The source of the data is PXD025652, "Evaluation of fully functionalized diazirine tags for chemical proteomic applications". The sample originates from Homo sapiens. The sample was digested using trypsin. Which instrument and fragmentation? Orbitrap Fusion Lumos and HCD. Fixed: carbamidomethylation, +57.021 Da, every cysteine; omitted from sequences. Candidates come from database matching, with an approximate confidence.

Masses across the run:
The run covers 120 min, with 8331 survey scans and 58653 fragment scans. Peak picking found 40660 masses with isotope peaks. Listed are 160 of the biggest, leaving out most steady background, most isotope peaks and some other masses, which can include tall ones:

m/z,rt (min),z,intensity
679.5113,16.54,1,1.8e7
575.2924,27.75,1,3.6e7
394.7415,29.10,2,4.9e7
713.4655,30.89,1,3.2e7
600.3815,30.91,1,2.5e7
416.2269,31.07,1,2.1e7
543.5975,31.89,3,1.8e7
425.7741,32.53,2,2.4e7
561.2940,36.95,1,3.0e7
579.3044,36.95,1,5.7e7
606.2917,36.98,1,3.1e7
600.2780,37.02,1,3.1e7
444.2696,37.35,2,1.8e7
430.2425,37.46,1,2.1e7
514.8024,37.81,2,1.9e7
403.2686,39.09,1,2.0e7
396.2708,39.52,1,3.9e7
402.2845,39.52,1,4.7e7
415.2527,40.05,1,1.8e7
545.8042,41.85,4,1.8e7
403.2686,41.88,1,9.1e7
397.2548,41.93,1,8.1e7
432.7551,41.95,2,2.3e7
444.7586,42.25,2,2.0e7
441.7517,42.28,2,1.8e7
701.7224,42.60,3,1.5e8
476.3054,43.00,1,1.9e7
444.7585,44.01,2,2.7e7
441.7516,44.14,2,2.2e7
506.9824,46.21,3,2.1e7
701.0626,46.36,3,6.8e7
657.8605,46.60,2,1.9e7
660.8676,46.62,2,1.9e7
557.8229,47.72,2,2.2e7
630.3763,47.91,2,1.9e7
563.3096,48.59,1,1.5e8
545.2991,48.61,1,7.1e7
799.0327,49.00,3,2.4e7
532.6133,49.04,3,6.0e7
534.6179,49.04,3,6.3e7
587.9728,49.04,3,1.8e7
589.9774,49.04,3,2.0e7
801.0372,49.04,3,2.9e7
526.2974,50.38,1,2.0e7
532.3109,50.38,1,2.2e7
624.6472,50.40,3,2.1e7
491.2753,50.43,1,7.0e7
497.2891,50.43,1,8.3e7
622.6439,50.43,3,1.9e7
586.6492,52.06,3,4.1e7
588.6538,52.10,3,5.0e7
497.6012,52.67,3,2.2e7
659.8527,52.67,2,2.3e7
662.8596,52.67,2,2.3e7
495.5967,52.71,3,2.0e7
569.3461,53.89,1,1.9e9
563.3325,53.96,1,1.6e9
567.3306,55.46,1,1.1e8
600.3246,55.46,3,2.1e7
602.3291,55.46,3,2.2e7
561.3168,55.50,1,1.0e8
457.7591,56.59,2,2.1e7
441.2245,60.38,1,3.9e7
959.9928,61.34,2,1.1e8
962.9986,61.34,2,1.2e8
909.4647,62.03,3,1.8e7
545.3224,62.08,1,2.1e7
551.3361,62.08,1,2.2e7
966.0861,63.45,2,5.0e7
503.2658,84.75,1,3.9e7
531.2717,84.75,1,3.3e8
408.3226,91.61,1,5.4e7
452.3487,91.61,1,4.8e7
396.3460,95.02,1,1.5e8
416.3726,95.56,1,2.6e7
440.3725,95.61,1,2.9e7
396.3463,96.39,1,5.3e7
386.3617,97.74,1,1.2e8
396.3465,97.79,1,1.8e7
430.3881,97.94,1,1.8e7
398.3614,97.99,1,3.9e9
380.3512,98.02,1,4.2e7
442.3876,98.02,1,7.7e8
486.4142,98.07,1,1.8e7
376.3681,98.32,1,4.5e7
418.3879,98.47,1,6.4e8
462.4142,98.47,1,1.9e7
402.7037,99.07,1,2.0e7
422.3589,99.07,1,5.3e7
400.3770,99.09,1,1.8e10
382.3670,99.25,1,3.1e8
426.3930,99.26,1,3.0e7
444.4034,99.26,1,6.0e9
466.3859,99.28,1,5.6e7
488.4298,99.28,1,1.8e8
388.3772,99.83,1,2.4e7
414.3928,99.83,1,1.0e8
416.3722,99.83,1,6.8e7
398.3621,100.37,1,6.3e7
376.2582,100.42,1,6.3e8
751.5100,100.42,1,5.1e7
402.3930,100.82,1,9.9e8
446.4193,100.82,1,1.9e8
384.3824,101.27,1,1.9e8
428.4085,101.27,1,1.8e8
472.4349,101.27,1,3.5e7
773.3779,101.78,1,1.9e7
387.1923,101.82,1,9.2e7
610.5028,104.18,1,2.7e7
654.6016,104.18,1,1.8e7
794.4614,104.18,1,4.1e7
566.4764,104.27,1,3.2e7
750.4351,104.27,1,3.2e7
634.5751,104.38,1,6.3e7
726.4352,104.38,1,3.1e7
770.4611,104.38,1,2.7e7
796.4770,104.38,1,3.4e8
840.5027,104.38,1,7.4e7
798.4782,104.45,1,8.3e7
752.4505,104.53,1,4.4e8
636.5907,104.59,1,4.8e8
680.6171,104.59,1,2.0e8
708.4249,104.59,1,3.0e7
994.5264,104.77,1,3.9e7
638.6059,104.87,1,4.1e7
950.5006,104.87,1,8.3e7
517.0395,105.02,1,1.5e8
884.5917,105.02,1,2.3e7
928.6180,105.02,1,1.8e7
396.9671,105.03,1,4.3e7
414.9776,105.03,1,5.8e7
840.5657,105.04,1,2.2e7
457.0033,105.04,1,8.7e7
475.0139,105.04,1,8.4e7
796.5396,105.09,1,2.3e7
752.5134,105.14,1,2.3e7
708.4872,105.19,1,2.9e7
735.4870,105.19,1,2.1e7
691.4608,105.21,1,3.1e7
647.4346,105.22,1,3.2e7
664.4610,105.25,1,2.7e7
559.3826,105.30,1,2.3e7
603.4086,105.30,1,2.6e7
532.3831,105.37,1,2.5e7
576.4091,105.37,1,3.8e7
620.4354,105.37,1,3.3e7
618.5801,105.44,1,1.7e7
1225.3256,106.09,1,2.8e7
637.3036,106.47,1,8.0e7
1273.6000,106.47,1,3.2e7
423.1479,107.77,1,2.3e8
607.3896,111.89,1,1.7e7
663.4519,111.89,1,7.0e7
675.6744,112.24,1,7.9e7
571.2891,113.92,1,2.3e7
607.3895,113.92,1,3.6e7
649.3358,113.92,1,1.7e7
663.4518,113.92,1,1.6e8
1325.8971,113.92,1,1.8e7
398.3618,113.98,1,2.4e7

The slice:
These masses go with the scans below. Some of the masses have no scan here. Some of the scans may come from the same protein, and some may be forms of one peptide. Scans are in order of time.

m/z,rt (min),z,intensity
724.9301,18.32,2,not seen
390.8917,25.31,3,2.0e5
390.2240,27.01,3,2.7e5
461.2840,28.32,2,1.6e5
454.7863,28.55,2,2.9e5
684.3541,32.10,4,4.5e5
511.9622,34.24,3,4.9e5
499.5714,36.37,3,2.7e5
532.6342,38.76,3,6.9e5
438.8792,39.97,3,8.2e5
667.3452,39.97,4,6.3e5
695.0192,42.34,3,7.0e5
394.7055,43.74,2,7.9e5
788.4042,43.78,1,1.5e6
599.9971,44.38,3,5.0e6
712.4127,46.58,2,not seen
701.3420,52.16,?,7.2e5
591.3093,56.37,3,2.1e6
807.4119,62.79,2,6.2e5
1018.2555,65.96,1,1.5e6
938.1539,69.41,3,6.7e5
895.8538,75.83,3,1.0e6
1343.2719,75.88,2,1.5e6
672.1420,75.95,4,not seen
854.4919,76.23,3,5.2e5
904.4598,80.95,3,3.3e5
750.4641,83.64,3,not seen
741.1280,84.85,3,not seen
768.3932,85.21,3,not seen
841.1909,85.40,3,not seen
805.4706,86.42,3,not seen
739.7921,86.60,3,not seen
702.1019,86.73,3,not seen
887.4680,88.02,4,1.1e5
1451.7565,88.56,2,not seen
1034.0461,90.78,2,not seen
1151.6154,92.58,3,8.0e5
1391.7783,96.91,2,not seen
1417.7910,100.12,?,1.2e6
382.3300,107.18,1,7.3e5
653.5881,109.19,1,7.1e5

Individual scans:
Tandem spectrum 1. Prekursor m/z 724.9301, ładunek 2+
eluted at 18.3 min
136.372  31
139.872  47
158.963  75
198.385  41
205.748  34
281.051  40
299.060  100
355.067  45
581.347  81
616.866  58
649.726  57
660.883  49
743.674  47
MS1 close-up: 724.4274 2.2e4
Explained peaks:
581.347 y5
Peptide: DKLLSTPLHVAVR (toss-up, 60%) or other (toss-up, 40%)

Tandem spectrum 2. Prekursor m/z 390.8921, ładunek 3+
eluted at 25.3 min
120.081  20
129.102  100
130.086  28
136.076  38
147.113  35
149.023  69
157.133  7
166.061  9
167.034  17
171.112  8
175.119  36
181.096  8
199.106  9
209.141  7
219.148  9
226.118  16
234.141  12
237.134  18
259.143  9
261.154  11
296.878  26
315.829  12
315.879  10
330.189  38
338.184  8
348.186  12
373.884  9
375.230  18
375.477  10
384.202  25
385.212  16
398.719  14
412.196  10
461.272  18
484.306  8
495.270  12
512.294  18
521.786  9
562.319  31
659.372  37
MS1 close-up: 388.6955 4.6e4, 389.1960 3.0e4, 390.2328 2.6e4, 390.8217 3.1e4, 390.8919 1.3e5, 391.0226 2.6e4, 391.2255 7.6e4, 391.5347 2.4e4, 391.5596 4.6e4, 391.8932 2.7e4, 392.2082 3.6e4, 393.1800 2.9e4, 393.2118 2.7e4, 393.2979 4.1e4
Explained peaks:
147.113 y1
261.154 y2
348.186 y3
461.272 y4
562.319 y5
659.372 y6
330.189 y6++
398.719 y7++
521.786 y9++
512.294 b4
129.102 y1-H2O
130.086 y1-NH3
259.143 b2-NH3
495.270 b4-NH3
484.306 a4
385.212 parent-NH3+++
384.202 FVH internal
120.081 imm. F
Peptide: KFVHPTLSNK (near certain, 99%)

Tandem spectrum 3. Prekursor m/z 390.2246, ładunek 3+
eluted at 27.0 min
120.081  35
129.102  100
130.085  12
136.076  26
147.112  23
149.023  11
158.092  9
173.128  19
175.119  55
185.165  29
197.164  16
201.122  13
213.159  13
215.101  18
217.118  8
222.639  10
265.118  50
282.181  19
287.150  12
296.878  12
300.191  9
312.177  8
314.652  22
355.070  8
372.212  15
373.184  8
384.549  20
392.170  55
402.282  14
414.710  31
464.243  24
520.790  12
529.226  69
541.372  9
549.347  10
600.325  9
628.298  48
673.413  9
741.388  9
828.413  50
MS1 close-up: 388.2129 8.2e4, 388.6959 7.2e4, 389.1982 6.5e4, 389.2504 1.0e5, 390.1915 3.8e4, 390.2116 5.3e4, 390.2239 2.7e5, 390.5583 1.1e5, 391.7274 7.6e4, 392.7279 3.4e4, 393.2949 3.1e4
Explained peaks:
175.119 y1
392.170 y3
529.226 y4
265.118 y4++
628.298 y5
314.652 y5++
741.388 y6
828.413 y7
414.710 y7++
464.243 y8++
520.790 y9++
541.372 b5
158.092 y1-NH3
384.549 parent-NH3+++
173.128 SI-CO internal
185.165 LV-CO internal
201.122 SI internal
213.159 LV internal
282.181 LVS-H2O internal
300.191 LVS internal
Peptide: KLVSIVHGCR (near certain, 99%)

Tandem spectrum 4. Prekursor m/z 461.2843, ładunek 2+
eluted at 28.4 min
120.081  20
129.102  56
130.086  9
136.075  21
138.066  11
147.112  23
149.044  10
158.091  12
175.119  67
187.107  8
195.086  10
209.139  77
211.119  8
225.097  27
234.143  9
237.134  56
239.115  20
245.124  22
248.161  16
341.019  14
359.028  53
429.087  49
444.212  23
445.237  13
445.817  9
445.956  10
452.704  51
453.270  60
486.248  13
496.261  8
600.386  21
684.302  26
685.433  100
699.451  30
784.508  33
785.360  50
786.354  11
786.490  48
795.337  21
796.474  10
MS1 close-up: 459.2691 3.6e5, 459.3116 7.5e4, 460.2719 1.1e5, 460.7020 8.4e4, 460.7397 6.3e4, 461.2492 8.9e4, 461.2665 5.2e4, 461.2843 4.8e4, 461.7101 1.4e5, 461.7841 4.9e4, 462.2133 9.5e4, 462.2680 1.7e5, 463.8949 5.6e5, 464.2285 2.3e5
Explained peaks:
175.119 y1
685.433 y6
784.508 y7
237.134 b2
158.091 y1-NH3
209.139 a2
Peptide: HVGVILQR (very likely, 90%)

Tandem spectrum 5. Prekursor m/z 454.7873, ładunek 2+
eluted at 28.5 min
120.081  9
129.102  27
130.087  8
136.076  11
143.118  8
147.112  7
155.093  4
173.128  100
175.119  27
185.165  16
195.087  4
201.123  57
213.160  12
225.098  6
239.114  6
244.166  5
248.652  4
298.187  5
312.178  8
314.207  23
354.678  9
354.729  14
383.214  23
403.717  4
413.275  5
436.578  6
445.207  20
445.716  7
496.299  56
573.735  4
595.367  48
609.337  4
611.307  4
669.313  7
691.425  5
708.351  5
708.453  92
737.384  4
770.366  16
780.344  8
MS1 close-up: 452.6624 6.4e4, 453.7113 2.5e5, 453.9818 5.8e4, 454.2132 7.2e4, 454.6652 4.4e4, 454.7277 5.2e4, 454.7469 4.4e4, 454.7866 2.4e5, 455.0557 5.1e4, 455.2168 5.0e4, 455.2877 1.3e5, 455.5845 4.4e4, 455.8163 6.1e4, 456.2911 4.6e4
Explained peaks:
175.119 y1
312.178 y2
383.214 y3
496.299 y4
248.652 y4++
595.367 y5
298.187 y5++
708.453 y6
354.729 y6++
201.123 b2
314.207 b3
413.275 b4
691.425 y6-NH3
173.128 a2
185.165 VL-CO internal
213.160 VL internal
Peptide: TVLVIAHR (near certain, 99%)

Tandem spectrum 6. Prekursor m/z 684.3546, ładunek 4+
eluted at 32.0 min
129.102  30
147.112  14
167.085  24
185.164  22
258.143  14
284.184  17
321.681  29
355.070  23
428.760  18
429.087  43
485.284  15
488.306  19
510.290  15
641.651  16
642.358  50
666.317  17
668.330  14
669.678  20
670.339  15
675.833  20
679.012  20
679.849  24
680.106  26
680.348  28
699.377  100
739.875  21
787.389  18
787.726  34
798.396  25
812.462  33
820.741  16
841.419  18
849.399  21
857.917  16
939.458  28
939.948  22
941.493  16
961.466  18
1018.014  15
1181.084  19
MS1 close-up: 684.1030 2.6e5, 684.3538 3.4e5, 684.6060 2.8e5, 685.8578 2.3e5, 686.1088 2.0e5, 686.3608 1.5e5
Explained peaks: -
Peptide: not identified

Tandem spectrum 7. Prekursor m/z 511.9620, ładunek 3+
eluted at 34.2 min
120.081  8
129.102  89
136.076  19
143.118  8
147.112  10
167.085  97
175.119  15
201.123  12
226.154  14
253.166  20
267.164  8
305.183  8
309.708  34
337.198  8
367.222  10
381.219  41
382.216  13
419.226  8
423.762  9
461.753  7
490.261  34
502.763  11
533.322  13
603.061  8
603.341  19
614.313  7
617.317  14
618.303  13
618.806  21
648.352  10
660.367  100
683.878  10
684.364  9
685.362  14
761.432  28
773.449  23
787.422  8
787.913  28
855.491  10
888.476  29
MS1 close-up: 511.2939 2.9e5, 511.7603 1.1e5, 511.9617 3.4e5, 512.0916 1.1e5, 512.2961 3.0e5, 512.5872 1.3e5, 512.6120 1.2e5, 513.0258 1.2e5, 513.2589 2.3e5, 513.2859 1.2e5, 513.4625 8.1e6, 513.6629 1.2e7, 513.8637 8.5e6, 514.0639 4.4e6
Explained peaks:
147.112 y1
305.183 y3
419.226 y4
490.261 y5
603.341 y6
660.367 y7
773.449 y8
888.476 y9
337.198 b3
533.322 b5
267.164 b5++
761.432 b7
381.219 b7++
129.102 y1-H2O
Peptide: HKAPVIDIGIANTGK (near certain, 99%)

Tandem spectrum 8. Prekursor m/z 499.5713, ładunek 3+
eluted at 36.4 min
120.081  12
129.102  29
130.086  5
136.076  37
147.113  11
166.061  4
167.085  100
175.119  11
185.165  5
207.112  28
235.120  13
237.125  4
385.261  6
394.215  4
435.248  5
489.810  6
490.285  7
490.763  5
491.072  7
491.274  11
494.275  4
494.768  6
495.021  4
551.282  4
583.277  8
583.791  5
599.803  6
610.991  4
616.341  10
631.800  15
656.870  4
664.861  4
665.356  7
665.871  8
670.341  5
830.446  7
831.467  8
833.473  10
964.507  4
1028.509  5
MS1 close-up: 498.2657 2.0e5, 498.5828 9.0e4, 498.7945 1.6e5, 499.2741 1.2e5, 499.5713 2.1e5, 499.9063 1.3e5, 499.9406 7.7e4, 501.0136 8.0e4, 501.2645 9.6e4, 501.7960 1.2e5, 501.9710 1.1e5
Explained peaks:
147.113 y1
1028.509 y8
583.277 y9++
631.800 y10++
129.102 y1-H2O
130.086 y1-NH3
551.282 y9-CH4SO++
599.803 y10-CH4SO++
207.112 a2
120.081 imm. F
136.076 imm. Y
Peptide: AYPHNLM(ox)TFQMK (toss-up, 50%) or AYPHNLMTFQM(ox)K (toss-up, 40%)

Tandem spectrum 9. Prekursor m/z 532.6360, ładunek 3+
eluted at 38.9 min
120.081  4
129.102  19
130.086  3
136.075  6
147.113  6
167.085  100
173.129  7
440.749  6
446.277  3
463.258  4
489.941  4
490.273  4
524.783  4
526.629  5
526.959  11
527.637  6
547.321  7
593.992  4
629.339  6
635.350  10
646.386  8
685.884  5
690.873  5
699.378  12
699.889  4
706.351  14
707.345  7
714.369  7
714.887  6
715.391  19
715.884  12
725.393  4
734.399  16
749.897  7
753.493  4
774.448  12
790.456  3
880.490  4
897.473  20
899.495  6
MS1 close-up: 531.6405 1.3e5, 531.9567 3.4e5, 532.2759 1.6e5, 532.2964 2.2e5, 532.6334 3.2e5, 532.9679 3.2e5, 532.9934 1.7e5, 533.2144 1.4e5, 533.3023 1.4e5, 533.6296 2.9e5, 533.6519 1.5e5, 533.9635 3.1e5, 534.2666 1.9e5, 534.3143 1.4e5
Explained peaks:
147.113 y1
463.258 y5
706.351 y7
629.339 y12++
685.884 y13++
734.399 y14++
489.941 y14+++
753.493 b7
725.393 b14++
129.102 y1-H2O
130.086 y1-NH3
526.629 parent-H2O+++
526.959 parent-NH3+++
490.273 y14+++ isotope
Peptide: KPLTLSLHGWTGTGK (near certain, 99%)

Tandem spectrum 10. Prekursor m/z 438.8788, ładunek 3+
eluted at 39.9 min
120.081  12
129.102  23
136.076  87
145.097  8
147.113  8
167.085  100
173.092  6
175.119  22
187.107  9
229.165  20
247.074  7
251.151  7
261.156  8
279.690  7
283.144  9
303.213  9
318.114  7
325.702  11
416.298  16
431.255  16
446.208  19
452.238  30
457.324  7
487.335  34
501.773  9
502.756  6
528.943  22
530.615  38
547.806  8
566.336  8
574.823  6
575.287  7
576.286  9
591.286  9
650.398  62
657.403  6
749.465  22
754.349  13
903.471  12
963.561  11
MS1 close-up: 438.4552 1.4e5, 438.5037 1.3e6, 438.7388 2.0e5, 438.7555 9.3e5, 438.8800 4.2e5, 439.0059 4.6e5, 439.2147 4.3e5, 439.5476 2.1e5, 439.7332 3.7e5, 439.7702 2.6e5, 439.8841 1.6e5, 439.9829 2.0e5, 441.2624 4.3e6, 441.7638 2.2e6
Explained peaks:
147.113 y1
261.156 y2
591.286 y5
754.349 y6
446.208 y7++
502.756 y8++
576.286 y9++
129.102 y1-H2O
283.144 a2
120.081 imm. F
136.076 imm. Y
Peptide: YFIHYSGWNK (near certain, 99%)

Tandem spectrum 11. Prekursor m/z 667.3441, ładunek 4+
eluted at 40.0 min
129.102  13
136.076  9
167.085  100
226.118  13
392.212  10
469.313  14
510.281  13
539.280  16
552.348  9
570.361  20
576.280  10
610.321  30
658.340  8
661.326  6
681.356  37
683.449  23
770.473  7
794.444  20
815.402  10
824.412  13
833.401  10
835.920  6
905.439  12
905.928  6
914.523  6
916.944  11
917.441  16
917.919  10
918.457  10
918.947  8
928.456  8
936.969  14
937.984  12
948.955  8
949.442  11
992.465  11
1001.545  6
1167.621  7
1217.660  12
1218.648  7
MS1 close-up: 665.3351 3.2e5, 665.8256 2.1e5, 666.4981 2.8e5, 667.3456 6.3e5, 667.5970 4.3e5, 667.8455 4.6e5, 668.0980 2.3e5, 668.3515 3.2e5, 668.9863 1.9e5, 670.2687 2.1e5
Explained peaks:
392.212 y4
539.280 y5
610.321 y6
681.356 y7
794.444 y8
510.281 y10++
1217.660 y12
833.401 y15++
905.439 y17++
948.955 y18++
992.465 y19++
469.313 b5
570.361 b6
683.449 b7
770.473 b8
914.523 b10
1001.545 b11
661.326 b13++
824.412 b16++
936.969 b18++
129.102 y1-H2O
552.348 b6-H2O
815.402 b16-H2O++
928.456 b18-NH3++
226.118 PQ internal
Peptide: KGAIVTISSGSCCKPTPQLAAFSASK (near certain, 99%)

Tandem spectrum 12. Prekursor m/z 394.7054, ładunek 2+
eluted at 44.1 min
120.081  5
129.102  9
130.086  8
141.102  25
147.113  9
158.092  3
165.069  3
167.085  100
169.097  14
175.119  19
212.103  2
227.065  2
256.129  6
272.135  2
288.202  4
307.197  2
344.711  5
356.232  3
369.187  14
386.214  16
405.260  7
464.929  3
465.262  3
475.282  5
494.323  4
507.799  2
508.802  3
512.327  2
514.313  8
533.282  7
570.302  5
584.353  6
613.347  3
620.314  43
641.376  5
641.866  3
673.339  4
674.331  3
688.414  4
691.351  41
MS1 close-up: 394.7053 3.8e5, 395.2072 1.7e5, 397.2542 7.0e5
Explained peaks:
175.119 y1
386.214 y3
533.282 y4
620.314 y5
691.351 y6
169.097 b2
256.129 b3
158.092 y1-NH3
272.135 y2-NH3
369.187 y3-NH3
673.339 y6-H2O
674.331 y6-NH3
141.102 a2
212.103 PN internal
120.081 imm. F
Peptide: PASFPNR (near certain, 99%)

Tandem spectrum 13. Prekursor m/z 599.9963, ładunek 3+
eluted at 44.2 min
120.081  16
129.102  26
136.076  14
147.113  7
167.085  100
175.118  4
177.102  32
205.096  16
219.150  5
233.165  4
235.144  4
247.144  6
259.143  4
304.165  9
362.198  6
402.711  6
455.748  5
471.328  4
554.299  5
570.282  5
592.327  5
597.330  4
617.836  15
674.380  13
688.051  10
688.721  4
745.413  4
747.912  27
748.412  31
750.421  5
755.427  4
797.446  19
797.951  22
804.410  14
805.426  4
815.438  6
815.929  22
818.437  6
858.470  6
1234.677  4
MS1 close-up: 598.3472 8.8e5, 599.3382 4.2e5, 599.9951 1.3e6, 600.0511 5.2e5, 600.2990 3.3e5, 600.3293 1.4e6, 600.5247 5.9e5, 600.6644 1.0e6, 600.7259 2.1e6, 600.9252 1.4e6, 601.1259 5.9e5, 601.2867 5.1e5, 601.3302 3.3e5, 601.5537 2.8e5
Explained peaks:
147.113 y1
471.328 y4
617.836 y10++
674.380 y11++
747.912 y12++
797.446 y13++
205.096 b2
304.165 b3
129.102 y1-H2O
177.102 a2
120.081 imm. F
748.412 y12++ isotope
797.951 y13++ isotope
Peptide: GFVFITFKEEEPVKK (near certain, 99%)

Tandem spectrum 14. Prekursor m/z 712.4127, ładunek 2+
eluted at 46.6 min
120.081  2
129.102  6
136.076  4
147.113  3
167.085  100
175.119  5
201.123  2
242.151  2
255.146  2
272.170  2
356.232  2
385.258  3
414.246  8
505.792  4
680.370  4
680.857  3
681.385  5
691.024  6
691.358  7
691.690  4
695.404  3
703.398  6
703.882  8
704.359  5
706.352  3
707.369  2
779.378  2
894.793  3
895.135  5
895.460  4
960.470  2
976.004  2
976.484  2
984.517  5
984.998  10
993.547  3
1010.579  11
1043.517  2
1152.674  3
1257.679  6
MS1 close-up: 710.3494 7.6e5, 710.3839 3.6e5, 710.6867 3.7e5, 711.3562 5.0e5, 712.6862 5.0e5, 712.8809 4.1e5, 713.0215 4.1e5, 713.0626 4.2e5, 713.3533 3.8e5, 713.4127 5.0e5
Explained peaks:
175.119 y1
272.170 y2
703.398 y6
1010.579 y9
505.792 y9++
201.123 b2
414.246 b4
255.146 y2-NH3
993.547 y9-NH3
120.081 imm. F
Peptide: LSGRPPLGFLNPR (likely, 80%) or other (long shot, 20%)

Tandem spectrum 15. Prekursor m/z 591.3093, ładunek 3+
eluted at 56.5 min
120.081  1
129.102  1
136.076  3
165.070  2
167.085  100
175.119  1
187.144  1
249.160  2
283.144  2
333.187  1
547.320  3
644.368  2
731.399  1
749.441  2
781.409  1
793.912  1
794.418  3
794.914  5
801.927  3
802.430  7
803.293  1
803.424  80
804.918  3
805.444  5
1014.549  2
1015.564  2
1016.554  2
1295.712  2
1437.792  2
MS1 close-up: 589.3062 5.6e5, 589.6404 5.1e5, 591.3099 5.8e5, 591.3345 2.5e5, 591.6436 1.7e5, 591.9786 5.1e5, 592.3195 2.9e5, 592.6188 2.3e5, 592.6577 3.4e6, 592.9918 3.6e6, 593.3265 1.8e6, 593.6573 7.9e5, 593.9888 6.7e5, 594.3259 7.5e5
Explained peaks:
175.119 y1
333.187 y3
803.424 y7
793.912 y15++
Peptide: QGAELKAAEAEVELSAR (toss-up, 55%) or LQRRNSNPSAESVSAR (long shot, 5%) or other (toss-up, 40%)

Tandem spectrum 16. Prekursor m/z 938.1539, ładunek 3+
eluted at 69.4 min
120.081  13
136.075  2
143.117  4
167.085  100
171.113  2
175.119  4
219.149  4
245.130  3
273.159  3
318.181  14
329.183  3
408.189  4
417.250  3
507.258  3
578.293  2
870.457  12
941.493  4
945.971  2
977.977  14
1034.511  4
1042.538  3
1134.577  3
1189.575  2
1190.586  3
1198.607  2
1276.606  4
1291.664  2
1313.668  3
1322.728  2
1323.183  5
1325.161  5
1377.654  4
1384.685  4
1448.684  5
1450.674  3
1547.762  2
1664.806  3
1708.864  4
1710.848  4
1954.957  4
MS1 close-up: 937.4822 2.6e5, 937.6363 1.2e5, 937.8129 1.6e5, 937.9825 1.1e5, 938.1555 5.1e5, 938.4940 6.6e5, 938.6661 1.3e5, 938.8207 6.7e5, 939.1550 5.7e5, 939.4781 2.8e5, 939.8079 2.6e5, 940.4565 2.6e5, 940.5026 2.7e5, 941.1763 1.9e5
Explained peaks:
175.119 y1
870.457 y7
941.493 y8
1042.538 y9
1189.575 y10
1276.606 y11
1377.654 y12
1448.684 y13
1547.762 y14
1954.957 y17
977.977 y17++
1034.511 y18++
1134.577 y20++
1198.607 y21++
171.113 b2
318.181 b3
417.250 b4
945.971 y17-CH4SO++
143.117 a2
245.130 PF internal
329.183 QSL internal
408.189 PFY internal
507.258 PFYV internal
578.293 PFYVA internal
120.081 imm. F
136.075 imm. Y
1190.586 y10 isotope
Peptide: GIFVQSLIPFYVATSM(ox)TAPSNFLHR (near certain, 99%)

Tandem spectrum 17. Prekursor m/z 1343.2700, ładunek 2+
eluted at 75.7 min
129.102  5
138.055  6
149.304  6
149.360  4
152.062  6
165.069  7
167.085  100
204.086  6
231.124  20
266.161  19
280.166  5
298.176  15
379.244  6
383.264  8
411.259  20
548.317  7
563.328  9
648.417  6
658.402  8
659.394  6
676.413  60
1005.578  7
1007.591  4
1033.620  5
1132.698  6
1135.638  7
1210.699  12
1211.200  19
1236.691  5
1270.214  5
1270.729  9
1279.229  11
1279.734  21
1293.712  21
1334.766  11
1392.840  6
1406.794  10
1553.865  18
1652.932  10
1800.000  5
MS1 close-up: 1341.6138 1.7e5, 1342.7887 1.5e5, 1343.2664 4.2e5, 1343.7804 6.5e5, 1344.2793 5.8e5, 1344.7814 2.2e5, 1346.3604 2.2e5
Explained peaks:
1007.591 y9
1135.638 y11
1236.691 y12
1293.712 y13
1406.794 y14
1553.865 y15
1652.932 y16
1800.000 y17
1005.578 y19++
1210.699 y23++
1279.229 y24++
266.161 b2
563.328 b5
676.413 b6
1033.620 b9
1392.840 b12
1270.214 y24-H2O++
658.402 b6-H2O
648.417 a6
1334.766 parent-NH3++
280.166 PSL-H2O internal
298.176 PSL internal
411.259 PSLI internal
1211.200 y23++ isotope
1279.734 y24++ isotope
Peptide: KHPSLIPLFVFIGTGATGATLYLLR (near certain, 99%)

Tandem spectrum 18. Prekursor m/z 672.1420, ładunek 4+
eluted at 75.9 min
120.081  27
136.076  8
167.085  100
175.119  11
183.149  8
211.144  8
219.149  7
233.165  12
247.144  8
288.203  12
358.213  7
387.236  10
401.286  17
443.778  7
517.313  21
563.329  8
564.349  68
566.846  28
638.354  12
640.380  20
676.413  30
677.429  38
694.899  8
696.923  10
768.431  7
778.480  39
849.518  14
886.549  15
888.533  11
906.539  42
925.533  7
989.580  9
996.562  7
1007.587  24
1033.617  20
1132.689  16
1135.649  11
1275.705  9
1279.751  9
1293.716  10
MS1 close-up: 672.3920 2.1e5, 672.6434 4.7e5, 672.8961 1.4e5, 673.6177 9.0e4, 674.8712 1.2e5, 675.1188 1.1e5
The same neutral mass as scan 17, at another charge and at about the same time. The peaks in common include scan 17's b5, b6, b9, y9, y11 and y13.
Explained peaks:
175.119 y1
288.203 y2
401.286 y3
564.349 y4
677.429 y5
778.480 y6
849.518 y7
906.539 y8
1007.587 y9
1135.649 y11
1293.716 y13
563.329 b5
676.413 b6
387.236 b7++
886.549 b8
443.778 b8++
1033.617 b9
517.313 b9++
1132.689 b10
566.846 b10++
1279.751 b11
640.380 b11++
696.923 b12++
888.533 y8-H2O
989.580 y9-H2O
1275.705 y13-H2O
638.354 y13-H2O++
694.899 y14-H2O++
768.431 y15-H2O++
183.149 IP-CO internal
211.144 IP internal
219.149 FV-CO internal
247.144 FV internal
358.213 PLF internal
120.081 imm. F
136.076 imm. Y
Peptide: KHPSLIPLFVFIGTGATGATLYLLR (near certain, 99%)

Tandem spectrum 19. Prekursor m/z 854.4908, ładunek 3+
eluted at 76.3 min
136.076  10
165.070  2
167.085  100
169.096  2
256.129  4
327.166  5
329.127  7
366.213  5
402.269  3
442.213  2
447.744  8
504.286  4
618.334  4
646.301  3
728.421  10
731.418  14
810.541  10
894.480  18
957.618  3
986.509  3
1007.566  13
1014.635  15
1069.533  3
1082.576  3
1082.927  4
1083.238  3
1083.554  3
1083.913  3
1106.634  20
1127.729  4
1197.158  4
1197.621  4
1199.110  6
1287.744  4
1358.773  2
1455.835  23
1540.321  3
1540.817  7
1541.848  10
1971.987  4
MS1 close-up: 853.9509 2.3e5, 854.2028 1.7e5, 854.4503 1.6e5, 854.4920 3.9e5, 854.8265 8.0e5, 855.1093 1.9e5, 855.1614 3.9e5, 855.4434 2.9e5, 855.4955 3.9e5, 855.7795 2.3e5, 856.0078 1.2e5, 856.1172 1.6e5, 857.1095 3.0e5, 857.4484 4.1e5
Explained peaks:
402.269 y4
810.541 y8
957.618 y9
1014.635 y10
1287.744 y12
1358.773 y13
1455.835 y14
728.421 y14++
618.334 b6
731.418 b7
366.213 b7++
894.480 b8
447.744 b8++
1007.566 b9
504.286 b9++
1106.634 b10
169.096 PA internal
329.127 PAC internal
442.213 PACI internal
646.301 PACIGF internal
136.076 imm. Y
Peptide: HAQPALLYLVPACIGFPVLVALAK (near certain, 99%)

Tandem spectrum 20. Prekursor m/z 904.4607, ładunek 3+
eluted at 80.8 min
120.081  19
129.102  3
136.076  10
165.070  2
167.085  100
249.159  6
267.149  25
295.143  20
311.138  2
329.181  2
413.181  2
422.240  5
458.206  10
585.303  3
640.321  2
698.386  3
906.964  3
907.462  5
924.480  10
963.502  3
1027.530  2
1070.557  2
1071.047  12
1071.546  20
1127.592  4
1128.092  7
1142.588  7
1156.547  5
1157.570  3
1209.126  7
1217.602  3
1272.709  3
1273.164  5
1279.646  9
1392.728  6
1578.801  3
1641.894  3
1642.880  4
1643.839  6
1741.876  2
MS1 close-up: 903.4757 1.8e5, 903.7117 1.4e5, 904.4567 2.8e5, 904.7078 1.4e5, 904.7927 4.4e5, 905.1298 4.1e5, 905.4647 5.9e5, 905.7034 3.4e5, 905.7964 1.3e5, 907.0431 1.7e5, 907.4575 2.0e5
Explained peaks:
422.240 y3
585.303 y4
698.386 y5
924.480 y7
1071.546 y8
1142.588 y9
1279.646 y10
640.321 y10++
1392.728 y11
1578.801 y12
1741.876 y13
906.964 y14++
963.502 y15++
1027.530 y16++
1071.047 y17++
1127.592 y18++
1209.126 y19++
295.143 b2
458.206 b3
129.102 y1-H2O
907.462 y7-NH3
267.149 a2
311.138 FY internal
329.181 ISQ internal
120.081 imm. F
136.076 imm. Y
1128.092 y18++ isotope
Peptide: FFYISQLAYWLHAFPELYFQK (near certain, 99%)

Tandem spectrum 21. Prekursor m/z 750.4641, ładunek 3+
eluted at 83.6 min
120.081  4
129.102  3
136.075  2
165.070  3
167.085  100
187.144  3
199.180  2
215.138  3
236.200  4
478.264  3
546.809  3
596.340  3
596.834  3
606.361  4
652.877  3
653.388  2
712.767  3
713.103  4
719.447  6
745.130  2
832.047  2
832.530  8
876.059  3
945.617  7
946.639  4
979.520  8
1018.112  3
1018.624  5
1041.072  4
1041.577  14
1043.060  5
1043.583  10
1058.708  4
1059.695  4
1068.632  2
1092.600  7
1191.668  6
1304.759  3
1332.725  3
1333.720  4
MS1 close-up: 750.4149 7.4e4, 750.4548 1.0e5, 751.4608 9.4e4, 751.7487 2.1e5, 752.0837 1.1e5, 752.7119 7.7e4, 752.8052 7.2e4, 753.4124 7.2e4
Explained peaks:
478.264 y3
606.361 y4
719.447 y5
832.530 y6
945.617 y7
1058.708 y8
832.047 y14++
1018.112 y18++
1068.632 y19++
712.767 y19+++
215.138 b2
979.520 b10
1092.600 b11
546.809 b11++
1191.668 b12
596.340 b12++
1304.759 b13
652.877 b13++
129.102 y1-H2O
187.144 a2
713.103 y19+++ isotope
Peptide: LTGDLSHLAAIVILLLKIW(diox)K (very likely, 85%) or other (long shot, 15%)

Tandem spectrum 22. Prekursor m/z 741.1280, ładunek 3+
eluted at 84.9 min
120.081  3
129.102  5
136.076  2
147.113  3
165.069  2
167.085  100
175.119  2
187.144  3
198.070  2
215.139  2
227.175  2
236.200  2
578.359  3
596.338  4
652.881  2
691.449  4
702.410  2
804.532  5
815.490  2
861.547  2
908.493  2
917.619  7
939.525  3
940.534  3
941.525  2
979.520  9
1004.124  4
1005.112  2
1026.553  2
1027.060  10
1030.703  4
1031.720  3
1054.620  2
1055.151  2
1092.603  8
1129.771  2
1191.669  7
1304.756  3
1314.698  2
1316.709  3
Compared with scan 21, this peptide measures about 28.01 Da lighter. The peaks in common include scan 21's b2, b10, b11, b12, b12++, b13 and b13++. Moved by the same mass, divided by the ion's charge: scan 21's y5 to 691.449, y6 to 804.532, y7 to 917.619, y8 to 1030.703, y18++ to 1004.124.
Explained peaks:
147.113 y1
691.449 y5
804.532 y6
917.619 y7
1030.703 y8
1129.771 y9
861.547 y15++
1004.124 y18++
215.139 b2
979.520 b10
1092.603 b11
1191.669 b12
596.338 b12++
1304.756 b13
652.881 b13++
129.102 y1-H2O
187.144 a2
Peptide: LTGDLSHLAAIVILLLKIW(kyn)K (likely, 75%) or other (long shot, 25%)

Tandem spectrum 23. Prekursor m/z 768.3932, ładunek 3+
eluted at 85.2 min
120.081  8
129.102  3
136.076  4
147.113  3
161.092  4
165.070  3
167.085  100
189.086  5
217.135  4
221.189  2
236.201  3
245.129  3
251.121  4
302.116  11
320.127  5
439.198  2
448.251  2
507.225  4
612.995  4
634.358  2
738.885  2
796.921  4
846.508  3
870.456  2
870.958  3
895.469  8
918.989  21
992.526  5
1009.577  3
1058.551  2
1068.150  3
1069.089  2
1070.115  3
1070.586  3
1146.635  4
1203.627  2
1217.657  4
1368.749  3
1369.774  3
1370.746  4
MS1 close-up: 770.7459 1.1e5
Explained peaks:
147.113 y1
448.251 y4
634.358 y6
846.508 y8
1009.577 y9
1146.635 y10
1217.657 y11
796.921 y14++
870.456 y15++
918.989 y16++
992.526 y17++
189.086 b2
320.127 b3
129.102 y1-H2O
302.116 b3-H2O
161.092 a2
507.225 PFFD internal
120.081 imm. F
136.076 imm. Y
870.958 y15++ isotope
Peptide: TSMFPFFDIAHYLVSVMAVK (near certain, 99%)

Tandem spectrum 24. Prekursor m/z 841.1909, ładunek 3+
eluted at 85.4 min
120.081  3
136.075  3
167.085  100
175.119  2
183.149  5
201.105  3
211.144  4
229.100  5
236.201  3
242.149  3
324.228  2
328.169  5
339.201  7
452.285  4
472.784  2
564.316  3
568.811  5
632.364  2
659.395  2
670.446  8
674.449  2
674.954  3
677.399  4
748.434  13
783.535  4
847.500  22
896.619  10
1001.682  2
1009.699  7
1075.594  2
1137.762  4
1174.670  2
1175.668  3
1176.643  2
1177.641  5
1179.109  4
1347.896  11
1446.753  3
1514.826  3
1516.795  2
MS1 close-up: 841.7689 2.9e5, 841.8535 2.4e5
Explained peaks:
670.446 y6
783.535 y7
896.619 y8
1009.699 y9
1137.762 y10
1347.896 y12
674.449 y12++
564.316 b5
677.399 b6
339.201 b6++
748.434 b7
847.500 b8
472.784 b9++
1075.594 b10
1174.670 b11
659.395 b6-H2O
324.228 ILP internal
328.169 VPM internal
452.285 PLQI internal
1175.668 b11 isotope
Peptide: EHLALLAVPMVPLQIILPLIISK (near certain, 99%)

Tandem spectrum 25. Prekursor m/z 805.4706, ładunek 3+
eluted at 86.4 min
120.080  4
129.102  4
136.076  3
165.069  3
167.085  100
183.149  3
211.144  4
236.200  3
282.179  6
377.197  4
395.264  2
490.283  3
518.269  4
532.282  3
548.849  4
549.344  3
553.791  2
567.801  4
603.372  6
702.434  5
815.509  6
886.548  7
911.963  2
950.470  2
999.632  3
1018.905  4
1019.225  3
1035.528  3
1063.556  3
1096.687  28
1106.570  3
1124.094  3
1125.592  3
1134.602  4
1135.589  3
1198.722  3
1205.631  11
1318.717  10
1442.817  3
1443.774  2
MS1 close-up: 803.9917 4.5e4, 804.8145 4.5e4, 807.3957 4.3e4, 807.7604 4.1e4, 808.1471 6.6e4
Explained peaks:
377.197 y3
490.283 y4
603.372 y5
702.434 y6
815.509 y7
886.548 y8
999.632 y9
1096.687 y10
548.849 y10++
950.470 b8
1063.556 b9
532.282 b9++
1134.602 b10
567.801 b10++
1205.631 b11
1318.717 b12
282.179 ALP internal
395.264 ALPL internal
136.076 imm. Y
Peptide: VYPHPQDLLAALPLALVLLAMR (near certain, 99%)

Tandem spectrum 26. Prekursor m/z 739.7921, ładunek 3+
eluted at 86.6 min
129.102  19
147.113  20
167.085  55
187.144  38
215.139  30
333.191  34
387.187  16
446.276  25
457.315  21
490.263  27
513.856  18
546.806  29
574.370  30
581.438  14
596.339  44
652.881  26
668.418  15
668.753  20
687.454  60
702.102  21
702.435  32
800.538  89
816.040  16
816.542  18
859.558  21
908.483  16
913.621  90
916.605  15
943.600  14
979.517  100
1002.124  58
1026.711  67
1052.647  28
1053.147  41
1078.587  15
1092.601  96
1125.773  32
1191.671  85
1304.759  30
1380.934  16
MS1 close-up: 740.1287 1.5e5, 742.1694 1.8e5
Compared with scan 21, this peptide measures about 32.02 Da lighter. The peaks in common include scan 21's b2, b10, b11, b11++, b12, b12++, b13 and b13++. Shifted by that mass, divided by the ion's charge: that scan's y7 to 913.621, y8 to 1026.711, y14++ to 816.040, y18++ to 1002.124, y19++ to 1052.647.
Explained peaks:
147.113 y1
333.191 y2
446.276 y3
574.370 y4
687.454 y5
800.538 y6
913.621 y7
457.315 y7++
1026.711 y8
513.856 y8++
1125.773 y9
1380.934 y12
816.040 y14++
859.558 y15++
1002.124 y18++
668.418 y18+++
1052.647 y19++
702.102 y19+++
215.139 b2
387.187 b4
908.483 b9
979.517 b10
490.263 b10++
1092.601 b11
546.806 b11++
1191.671 b12
596.339 b12++
1304.759 b13
652.881 b13++
129.102 y1-H2O
187.144 a2
668.753 y18+++ isotope
702.435 y19+++ isotope
816.542 y14++ isotope
1053.147 y19++ isotope
Peptide: LTGDLSHLAAIVILLLKIWK (near certain, 99%)

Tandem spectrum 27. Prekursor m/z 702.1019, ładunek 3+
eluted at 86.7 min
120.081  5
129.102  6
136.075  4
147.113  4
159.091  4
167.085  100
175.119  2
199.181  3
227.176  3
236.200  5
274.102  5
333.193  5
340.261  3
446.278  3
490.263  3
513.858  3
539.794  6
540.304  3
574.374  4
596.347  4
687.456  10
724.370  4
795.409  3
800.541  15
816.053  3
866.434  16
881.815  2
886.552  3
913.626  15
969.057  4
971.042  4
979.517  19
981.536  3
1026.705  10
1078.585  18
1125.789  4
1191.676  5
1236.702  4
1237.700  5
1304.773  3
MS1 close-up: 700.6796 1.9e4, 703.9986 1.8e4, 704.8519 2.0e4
Relative to scan 26, this peptide measures about 113.07 Da lighter. Recurring here: scan 26's y4, y5, y6, y7, y8, y8++, y9 and y14++. Moved by the same mass, divided by the ion's charge: scan 26's b9 to 795.409 (b8 here), b10 to 866.434 (b9 here), b11 to 979.517 (b10 here), b11++ to 490.263 (b10++ here), b12 to 1078.585 (b11 here).
Explained peaks:
147.113 y1
333.193 y2
446.278 y3
574.374 y4
687.456 y5
800.541 y6
913.626 y7
1026.705 y8
513.858 y8++
1125.789 y9
816.053 y14++
274.102 b3
724.370 b7
795.409 b8
866.434 b9
979.517 b10
490.263 b10++
1078.585 b11
539.794 b11++
1191.676 b12
596.347 b12++
1304.773 b13
886.552 b17++
129.102 y1-H2O
199.181 IL-CO internal
227.176 IL internal
340.261 ILL internal
159.091 imm. W
Peptide: TGDLSHLAAIVILLLKIWK (near certain, 99%)

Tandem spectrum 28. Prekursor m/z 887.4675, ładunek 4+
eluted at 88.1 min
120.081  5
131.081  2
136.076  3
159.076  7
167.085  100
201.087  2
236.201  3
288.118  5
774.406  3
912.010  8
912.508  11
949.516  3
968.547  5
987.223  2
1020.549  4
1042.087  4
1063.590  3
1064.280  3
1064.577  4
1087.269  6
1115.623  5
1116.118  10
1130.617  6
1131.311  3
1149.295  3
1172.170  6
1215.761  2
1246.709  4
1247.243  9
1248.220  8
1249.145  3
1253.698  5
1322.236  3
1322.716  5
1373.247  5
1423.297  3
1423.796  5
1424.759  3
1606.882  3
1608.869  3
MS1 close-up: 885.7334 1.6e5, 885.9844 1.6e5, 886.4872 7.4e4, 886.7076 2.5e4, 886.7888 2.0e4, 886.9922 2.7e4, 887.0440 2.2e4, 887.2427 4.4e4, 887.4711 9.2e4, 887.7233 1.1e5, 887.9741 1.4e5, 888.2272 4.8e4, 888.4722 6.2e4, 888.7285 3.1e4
Explained peaks:
774.406 y5
912.010 y14++
968.547 y15++
1042.087 y16++
1115.623 y17++
1172.170 y18++
1253.698 y19++
1322.236 y20++
1423.297 y22++
1020.549 y24+++
1063.590 y25+++
1087.269 y26+++
1149.295 y28+++
159.076 b2
288.118 b3
131.081 a2
120.081 imm. F
136.076 imm. Y
912.508 y14++ isotope
1116.118 y17++ isotope
1423.796 y22++ isotope
Peptide: TGEAETITTHYLFFLGLYRALYLVNWIWR (near certain, 99%)

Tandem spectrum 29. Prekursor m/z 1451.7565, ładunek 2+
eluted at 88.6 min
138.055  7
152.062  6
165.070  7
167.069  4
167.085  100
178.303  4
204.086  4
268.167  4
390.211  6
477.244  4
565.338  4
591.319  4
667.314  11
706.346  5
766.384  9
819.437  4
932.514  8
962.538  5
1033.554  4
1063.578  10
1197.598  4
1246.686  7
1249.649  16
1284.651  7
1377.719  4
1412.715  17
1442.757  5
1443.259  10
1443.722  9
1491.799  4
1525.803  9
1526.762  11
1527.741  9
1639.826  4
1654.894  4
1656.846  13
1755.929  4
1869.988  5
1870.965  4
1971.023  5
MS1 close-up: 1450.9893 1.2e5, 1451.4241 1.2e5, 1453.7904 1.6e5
Explained peaks:
390.211 y3
477.244 y4
962.538 y9
1063.578 y10
1249.649 y11
1412.715 y12
1525.803 y13
1656.846 y14
1755.929 y15
1869.988 y16
1971.023 y17
591.319 b5
706.346 b6
819.437 b7
932.514 b8
1033.554 b9
1246.686 b11
1377.719 b12
1639.826 y14-NH3
1442.757 parent-H2O++
1443.259 parent-NH3++
Peptide: KFSLDDLLTNVMLYWTTGTIISSQR (near certain, 99%)

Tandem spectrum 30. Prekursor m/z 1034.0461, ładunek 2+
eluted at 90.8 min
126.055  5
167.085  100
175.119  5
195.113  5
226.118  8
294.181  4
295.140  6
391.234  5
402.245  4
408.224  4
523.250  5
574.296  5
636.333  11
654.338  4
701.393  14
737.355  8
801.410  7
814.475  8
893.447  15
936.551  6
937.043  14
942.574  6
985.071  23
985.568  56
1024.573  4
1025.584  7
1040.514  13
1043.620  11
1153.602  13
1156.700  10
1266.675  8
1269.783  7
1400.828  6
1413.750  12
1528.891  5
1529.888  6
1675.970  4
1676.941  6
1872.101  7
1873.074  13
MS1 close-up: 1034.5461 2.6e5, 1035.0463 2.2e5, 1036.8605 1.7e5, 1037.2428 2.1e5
Explained peaks:
175.119 y1
402.245 y3
574.296 y5
737.355 y6
893.447 y8
1040.514 y9
1153.602 y10
1266.675 y11
1413.750 y12
654.338 b6
801.410 b7
523.250 b5-H2O
636.333 b6-H2O
Peptide: (fo)-VTPQSLFILFGVYGDVQR (very likely, 85%) or other (long shot, 15%)

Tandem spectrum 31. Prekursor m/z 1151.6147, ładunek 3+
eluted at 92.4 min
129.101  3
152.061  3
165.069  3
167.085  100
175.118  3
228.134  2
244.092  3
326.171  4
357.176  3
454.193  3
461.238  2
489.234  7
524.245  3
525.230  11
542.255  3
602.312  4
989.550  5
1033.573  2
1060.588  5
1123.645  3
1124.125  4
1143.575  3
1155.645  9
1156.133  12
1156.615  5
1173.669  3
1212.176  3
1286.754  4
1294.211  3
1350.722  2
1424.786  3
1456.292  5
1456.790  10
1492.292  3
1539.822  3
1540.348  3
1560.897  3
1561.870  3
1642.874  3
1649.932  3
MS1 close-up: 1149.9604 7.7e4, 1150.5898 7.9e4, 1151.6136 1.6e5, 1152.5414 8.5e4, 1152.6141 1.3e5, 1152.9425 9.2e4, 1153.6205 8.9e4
Explained peaks:
175.118 y1
989.550 y9
1060.588 y10
1173.669 y11
1286.754 y12
1649.932 y15
1212.176 y22++
1456.292 y26++
244.092 b2
357.176 b3
542.255 b5
1539.822 y28-H2O++
454.193 b4-NH3
524.245 b5-H2O
525.230 b5-NH3
326.171 PDL internal
489.234 PDLY internal
602.312 PDLYI internal
1456.790 y26++ isotope
Peptide: QDLNAPDLYIPTMAFITYVLLAGM(ox)ALGIQKR (very likely, 90%)

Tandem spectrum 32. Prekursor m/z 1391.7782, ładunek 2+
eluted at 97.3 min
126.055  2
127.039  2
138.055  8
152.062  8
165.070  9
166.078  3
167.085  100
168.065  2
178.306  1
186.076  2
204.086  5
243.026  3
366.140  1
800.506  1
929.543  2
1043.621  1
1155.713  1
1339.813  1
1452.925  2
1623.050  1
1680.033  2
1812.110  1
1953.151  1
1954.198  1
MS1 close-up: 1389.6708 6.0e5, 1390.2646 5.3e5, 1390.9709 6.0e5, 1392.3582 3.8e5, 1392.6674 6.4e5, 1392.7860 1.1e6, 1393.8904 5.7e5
Explained peaks:
800.506 y8
929.543 y9
1155.713 y11
1339.813 y13
1452.925 y14
1623.050 y16
1680.033 y17
1953.151 y20
Peptide: NGPVAM(ox)VGSAAMGGILLALIEGAGILLTR via the M+1 peak (likely, 75%) or NGPVAMVGSAAM(ox)GGILLALIEGAGILLTR via the M+1 peak (long shot, 10%) or N(deam)GPVAM(ox)VGSAAMGGILLALIEGAGILLTR (long shot, 5%)

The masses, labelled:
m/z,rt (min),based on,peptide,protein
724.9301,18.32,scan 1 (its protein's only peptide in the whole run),DKLLSTPLHVAVR (uncertain),"ANKRD2, if the peptide is right (rests on one peptide)"
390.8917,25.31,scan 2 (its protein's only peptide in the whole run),KFVHPTLSNK,REEP2 (rests on one peptide)
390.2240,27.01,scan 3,KLVSIVHGCR,ESYT1
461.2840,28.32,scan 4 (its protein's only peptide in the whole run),HVGVILQR,SLC47A1 (or a close relative) (rests on one peptide)
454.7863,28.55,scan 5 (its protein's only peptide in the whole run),TVLVIAHR,TAP2 (or a close relative) (rests on one peptide)
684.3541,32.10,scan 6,unknown,-
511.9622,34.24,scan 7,HKAPVIDIGIANTGK,TBL2
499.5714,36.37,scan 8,AYPHNLM(ox)TFQMK (site uncertain),TRAM1
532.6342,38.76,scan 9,KPLTLSLHGWTGTGK,TOR1A
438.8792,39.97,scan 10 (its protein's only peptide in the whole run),YFIHYSGWNK,MORF4L1 (rests on one peptide)
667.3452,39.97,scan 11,KGAIVTISSGSCCKPTPQLAAFSASK,HSDL1
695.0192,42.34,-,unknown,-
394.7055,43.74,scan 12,PASFPNR,HM13
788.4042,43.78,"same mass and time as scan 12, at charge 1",PASFPNR,HM13
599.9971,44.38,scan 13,GFVFITFKEEEPVKK,HNRNPAB
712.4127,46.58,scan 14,LSGRPPLGFLNPR (uncertain),"TPP1, if the peptide is right"
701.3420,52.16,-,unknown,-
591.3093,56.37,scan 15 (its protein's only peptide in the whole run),QGAELKAAEAEVELSAR (uncertain),"ALDH16A1, if the peptide is right (rests on one peptide)"
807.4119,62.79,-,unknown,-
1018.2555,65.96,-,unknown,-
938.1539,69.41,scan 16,GIFVQSLIPFYVATSM(ox)TAPSNFLHR,HSDL1
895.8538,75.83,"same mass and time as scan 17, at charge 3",KHPSLIPLFVFIGTGATGATLYLLR,NDUFA4
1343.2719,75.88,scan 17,KHPSLIPLFVFIGTGATGATLYLLR,NDUFA4
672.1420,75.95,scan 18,KHPSLIPLFVFIGTGATGATLYLLR,NDUFA4
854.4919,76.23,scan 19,HAQPALLYLVPACIGFPVLVALAK,HM13
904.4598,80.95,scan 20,FFYISQLAYWLHAFPELYFQK,TRAM1
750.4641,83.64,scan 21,LTGDLSHLAAIVILLLKIW(diox)K,KDELR2
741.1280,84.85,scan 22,LTGDLSHLAAIVILLLKIW(kyn)K (uncertain),"KDELR2, if the peptide is right"
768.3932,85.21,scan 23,TSMFPFFDIAHYLVSVMAVK,TMEM38B
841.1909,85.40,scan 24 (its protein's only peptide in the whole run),EHLALLAVPMVPLQIILPLIISK,SLC33A1 (rests on one peptide)
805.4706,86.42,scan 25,VYPHPQDLLAALPLALVLLAMR,CERS4
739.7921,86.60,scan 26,LTGDLSHLAAIVILLLKIWK,KDELR2
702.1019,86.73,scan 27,TGDLSHLAAIVILLLKIWK,KDELR2
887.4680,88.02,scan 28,TGEAETITTHYLFFLGLYRALYLVNWIWR,KDELR2
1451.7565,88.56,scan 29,KFSLDDLLTNVMLYWTTGTIISSQR,EPHX1
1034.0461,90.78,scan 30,(fo)-VTPQSLFILFGVYGDVQR,PTBP1
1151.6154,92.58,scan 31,QDLNAPDLYIPTMAFITYVLLAGM(ox)ALGIQKR,YIF1A
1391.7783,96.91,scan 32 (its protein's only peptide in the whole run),NGPVAM(ox)VGSAAMGGILLALIEGAGILLTR via the M+1 peak (modification uncertain),TIMM17A (rests on one peptide)
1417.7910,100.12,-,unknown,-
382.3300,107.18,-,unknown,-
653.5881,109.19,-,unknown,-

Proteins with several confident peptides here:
- Scans 8 and 20: 2 peptides of Translocating chain-associated membrane protein 1 (TRAM1, Q15629). These scans cover residues 155-187 of its 374 residues.
- Scans 11 and 16: 2 peptides of Inactive hydroxysteroid dehydrogenase-like protein 1 (HSDL1, Q3SXM5). These scans cover residues 197-222 and 240-264 of its 330 residues.
- Scans 12 and 19: 2 peptides of Signal peptide peptidase (HM13, Q8TCT9). These scans cover residues 130-136 and 314-337 of its 377 residues.
- Scans 21, 26, 27 and 28: 3 peptides of ER lumen protein-retaining receptor 2 (KDELR2, P33947). These scans cover residues 6-25 and 141-169 of its 212 residues. Scan 22 may belong here too.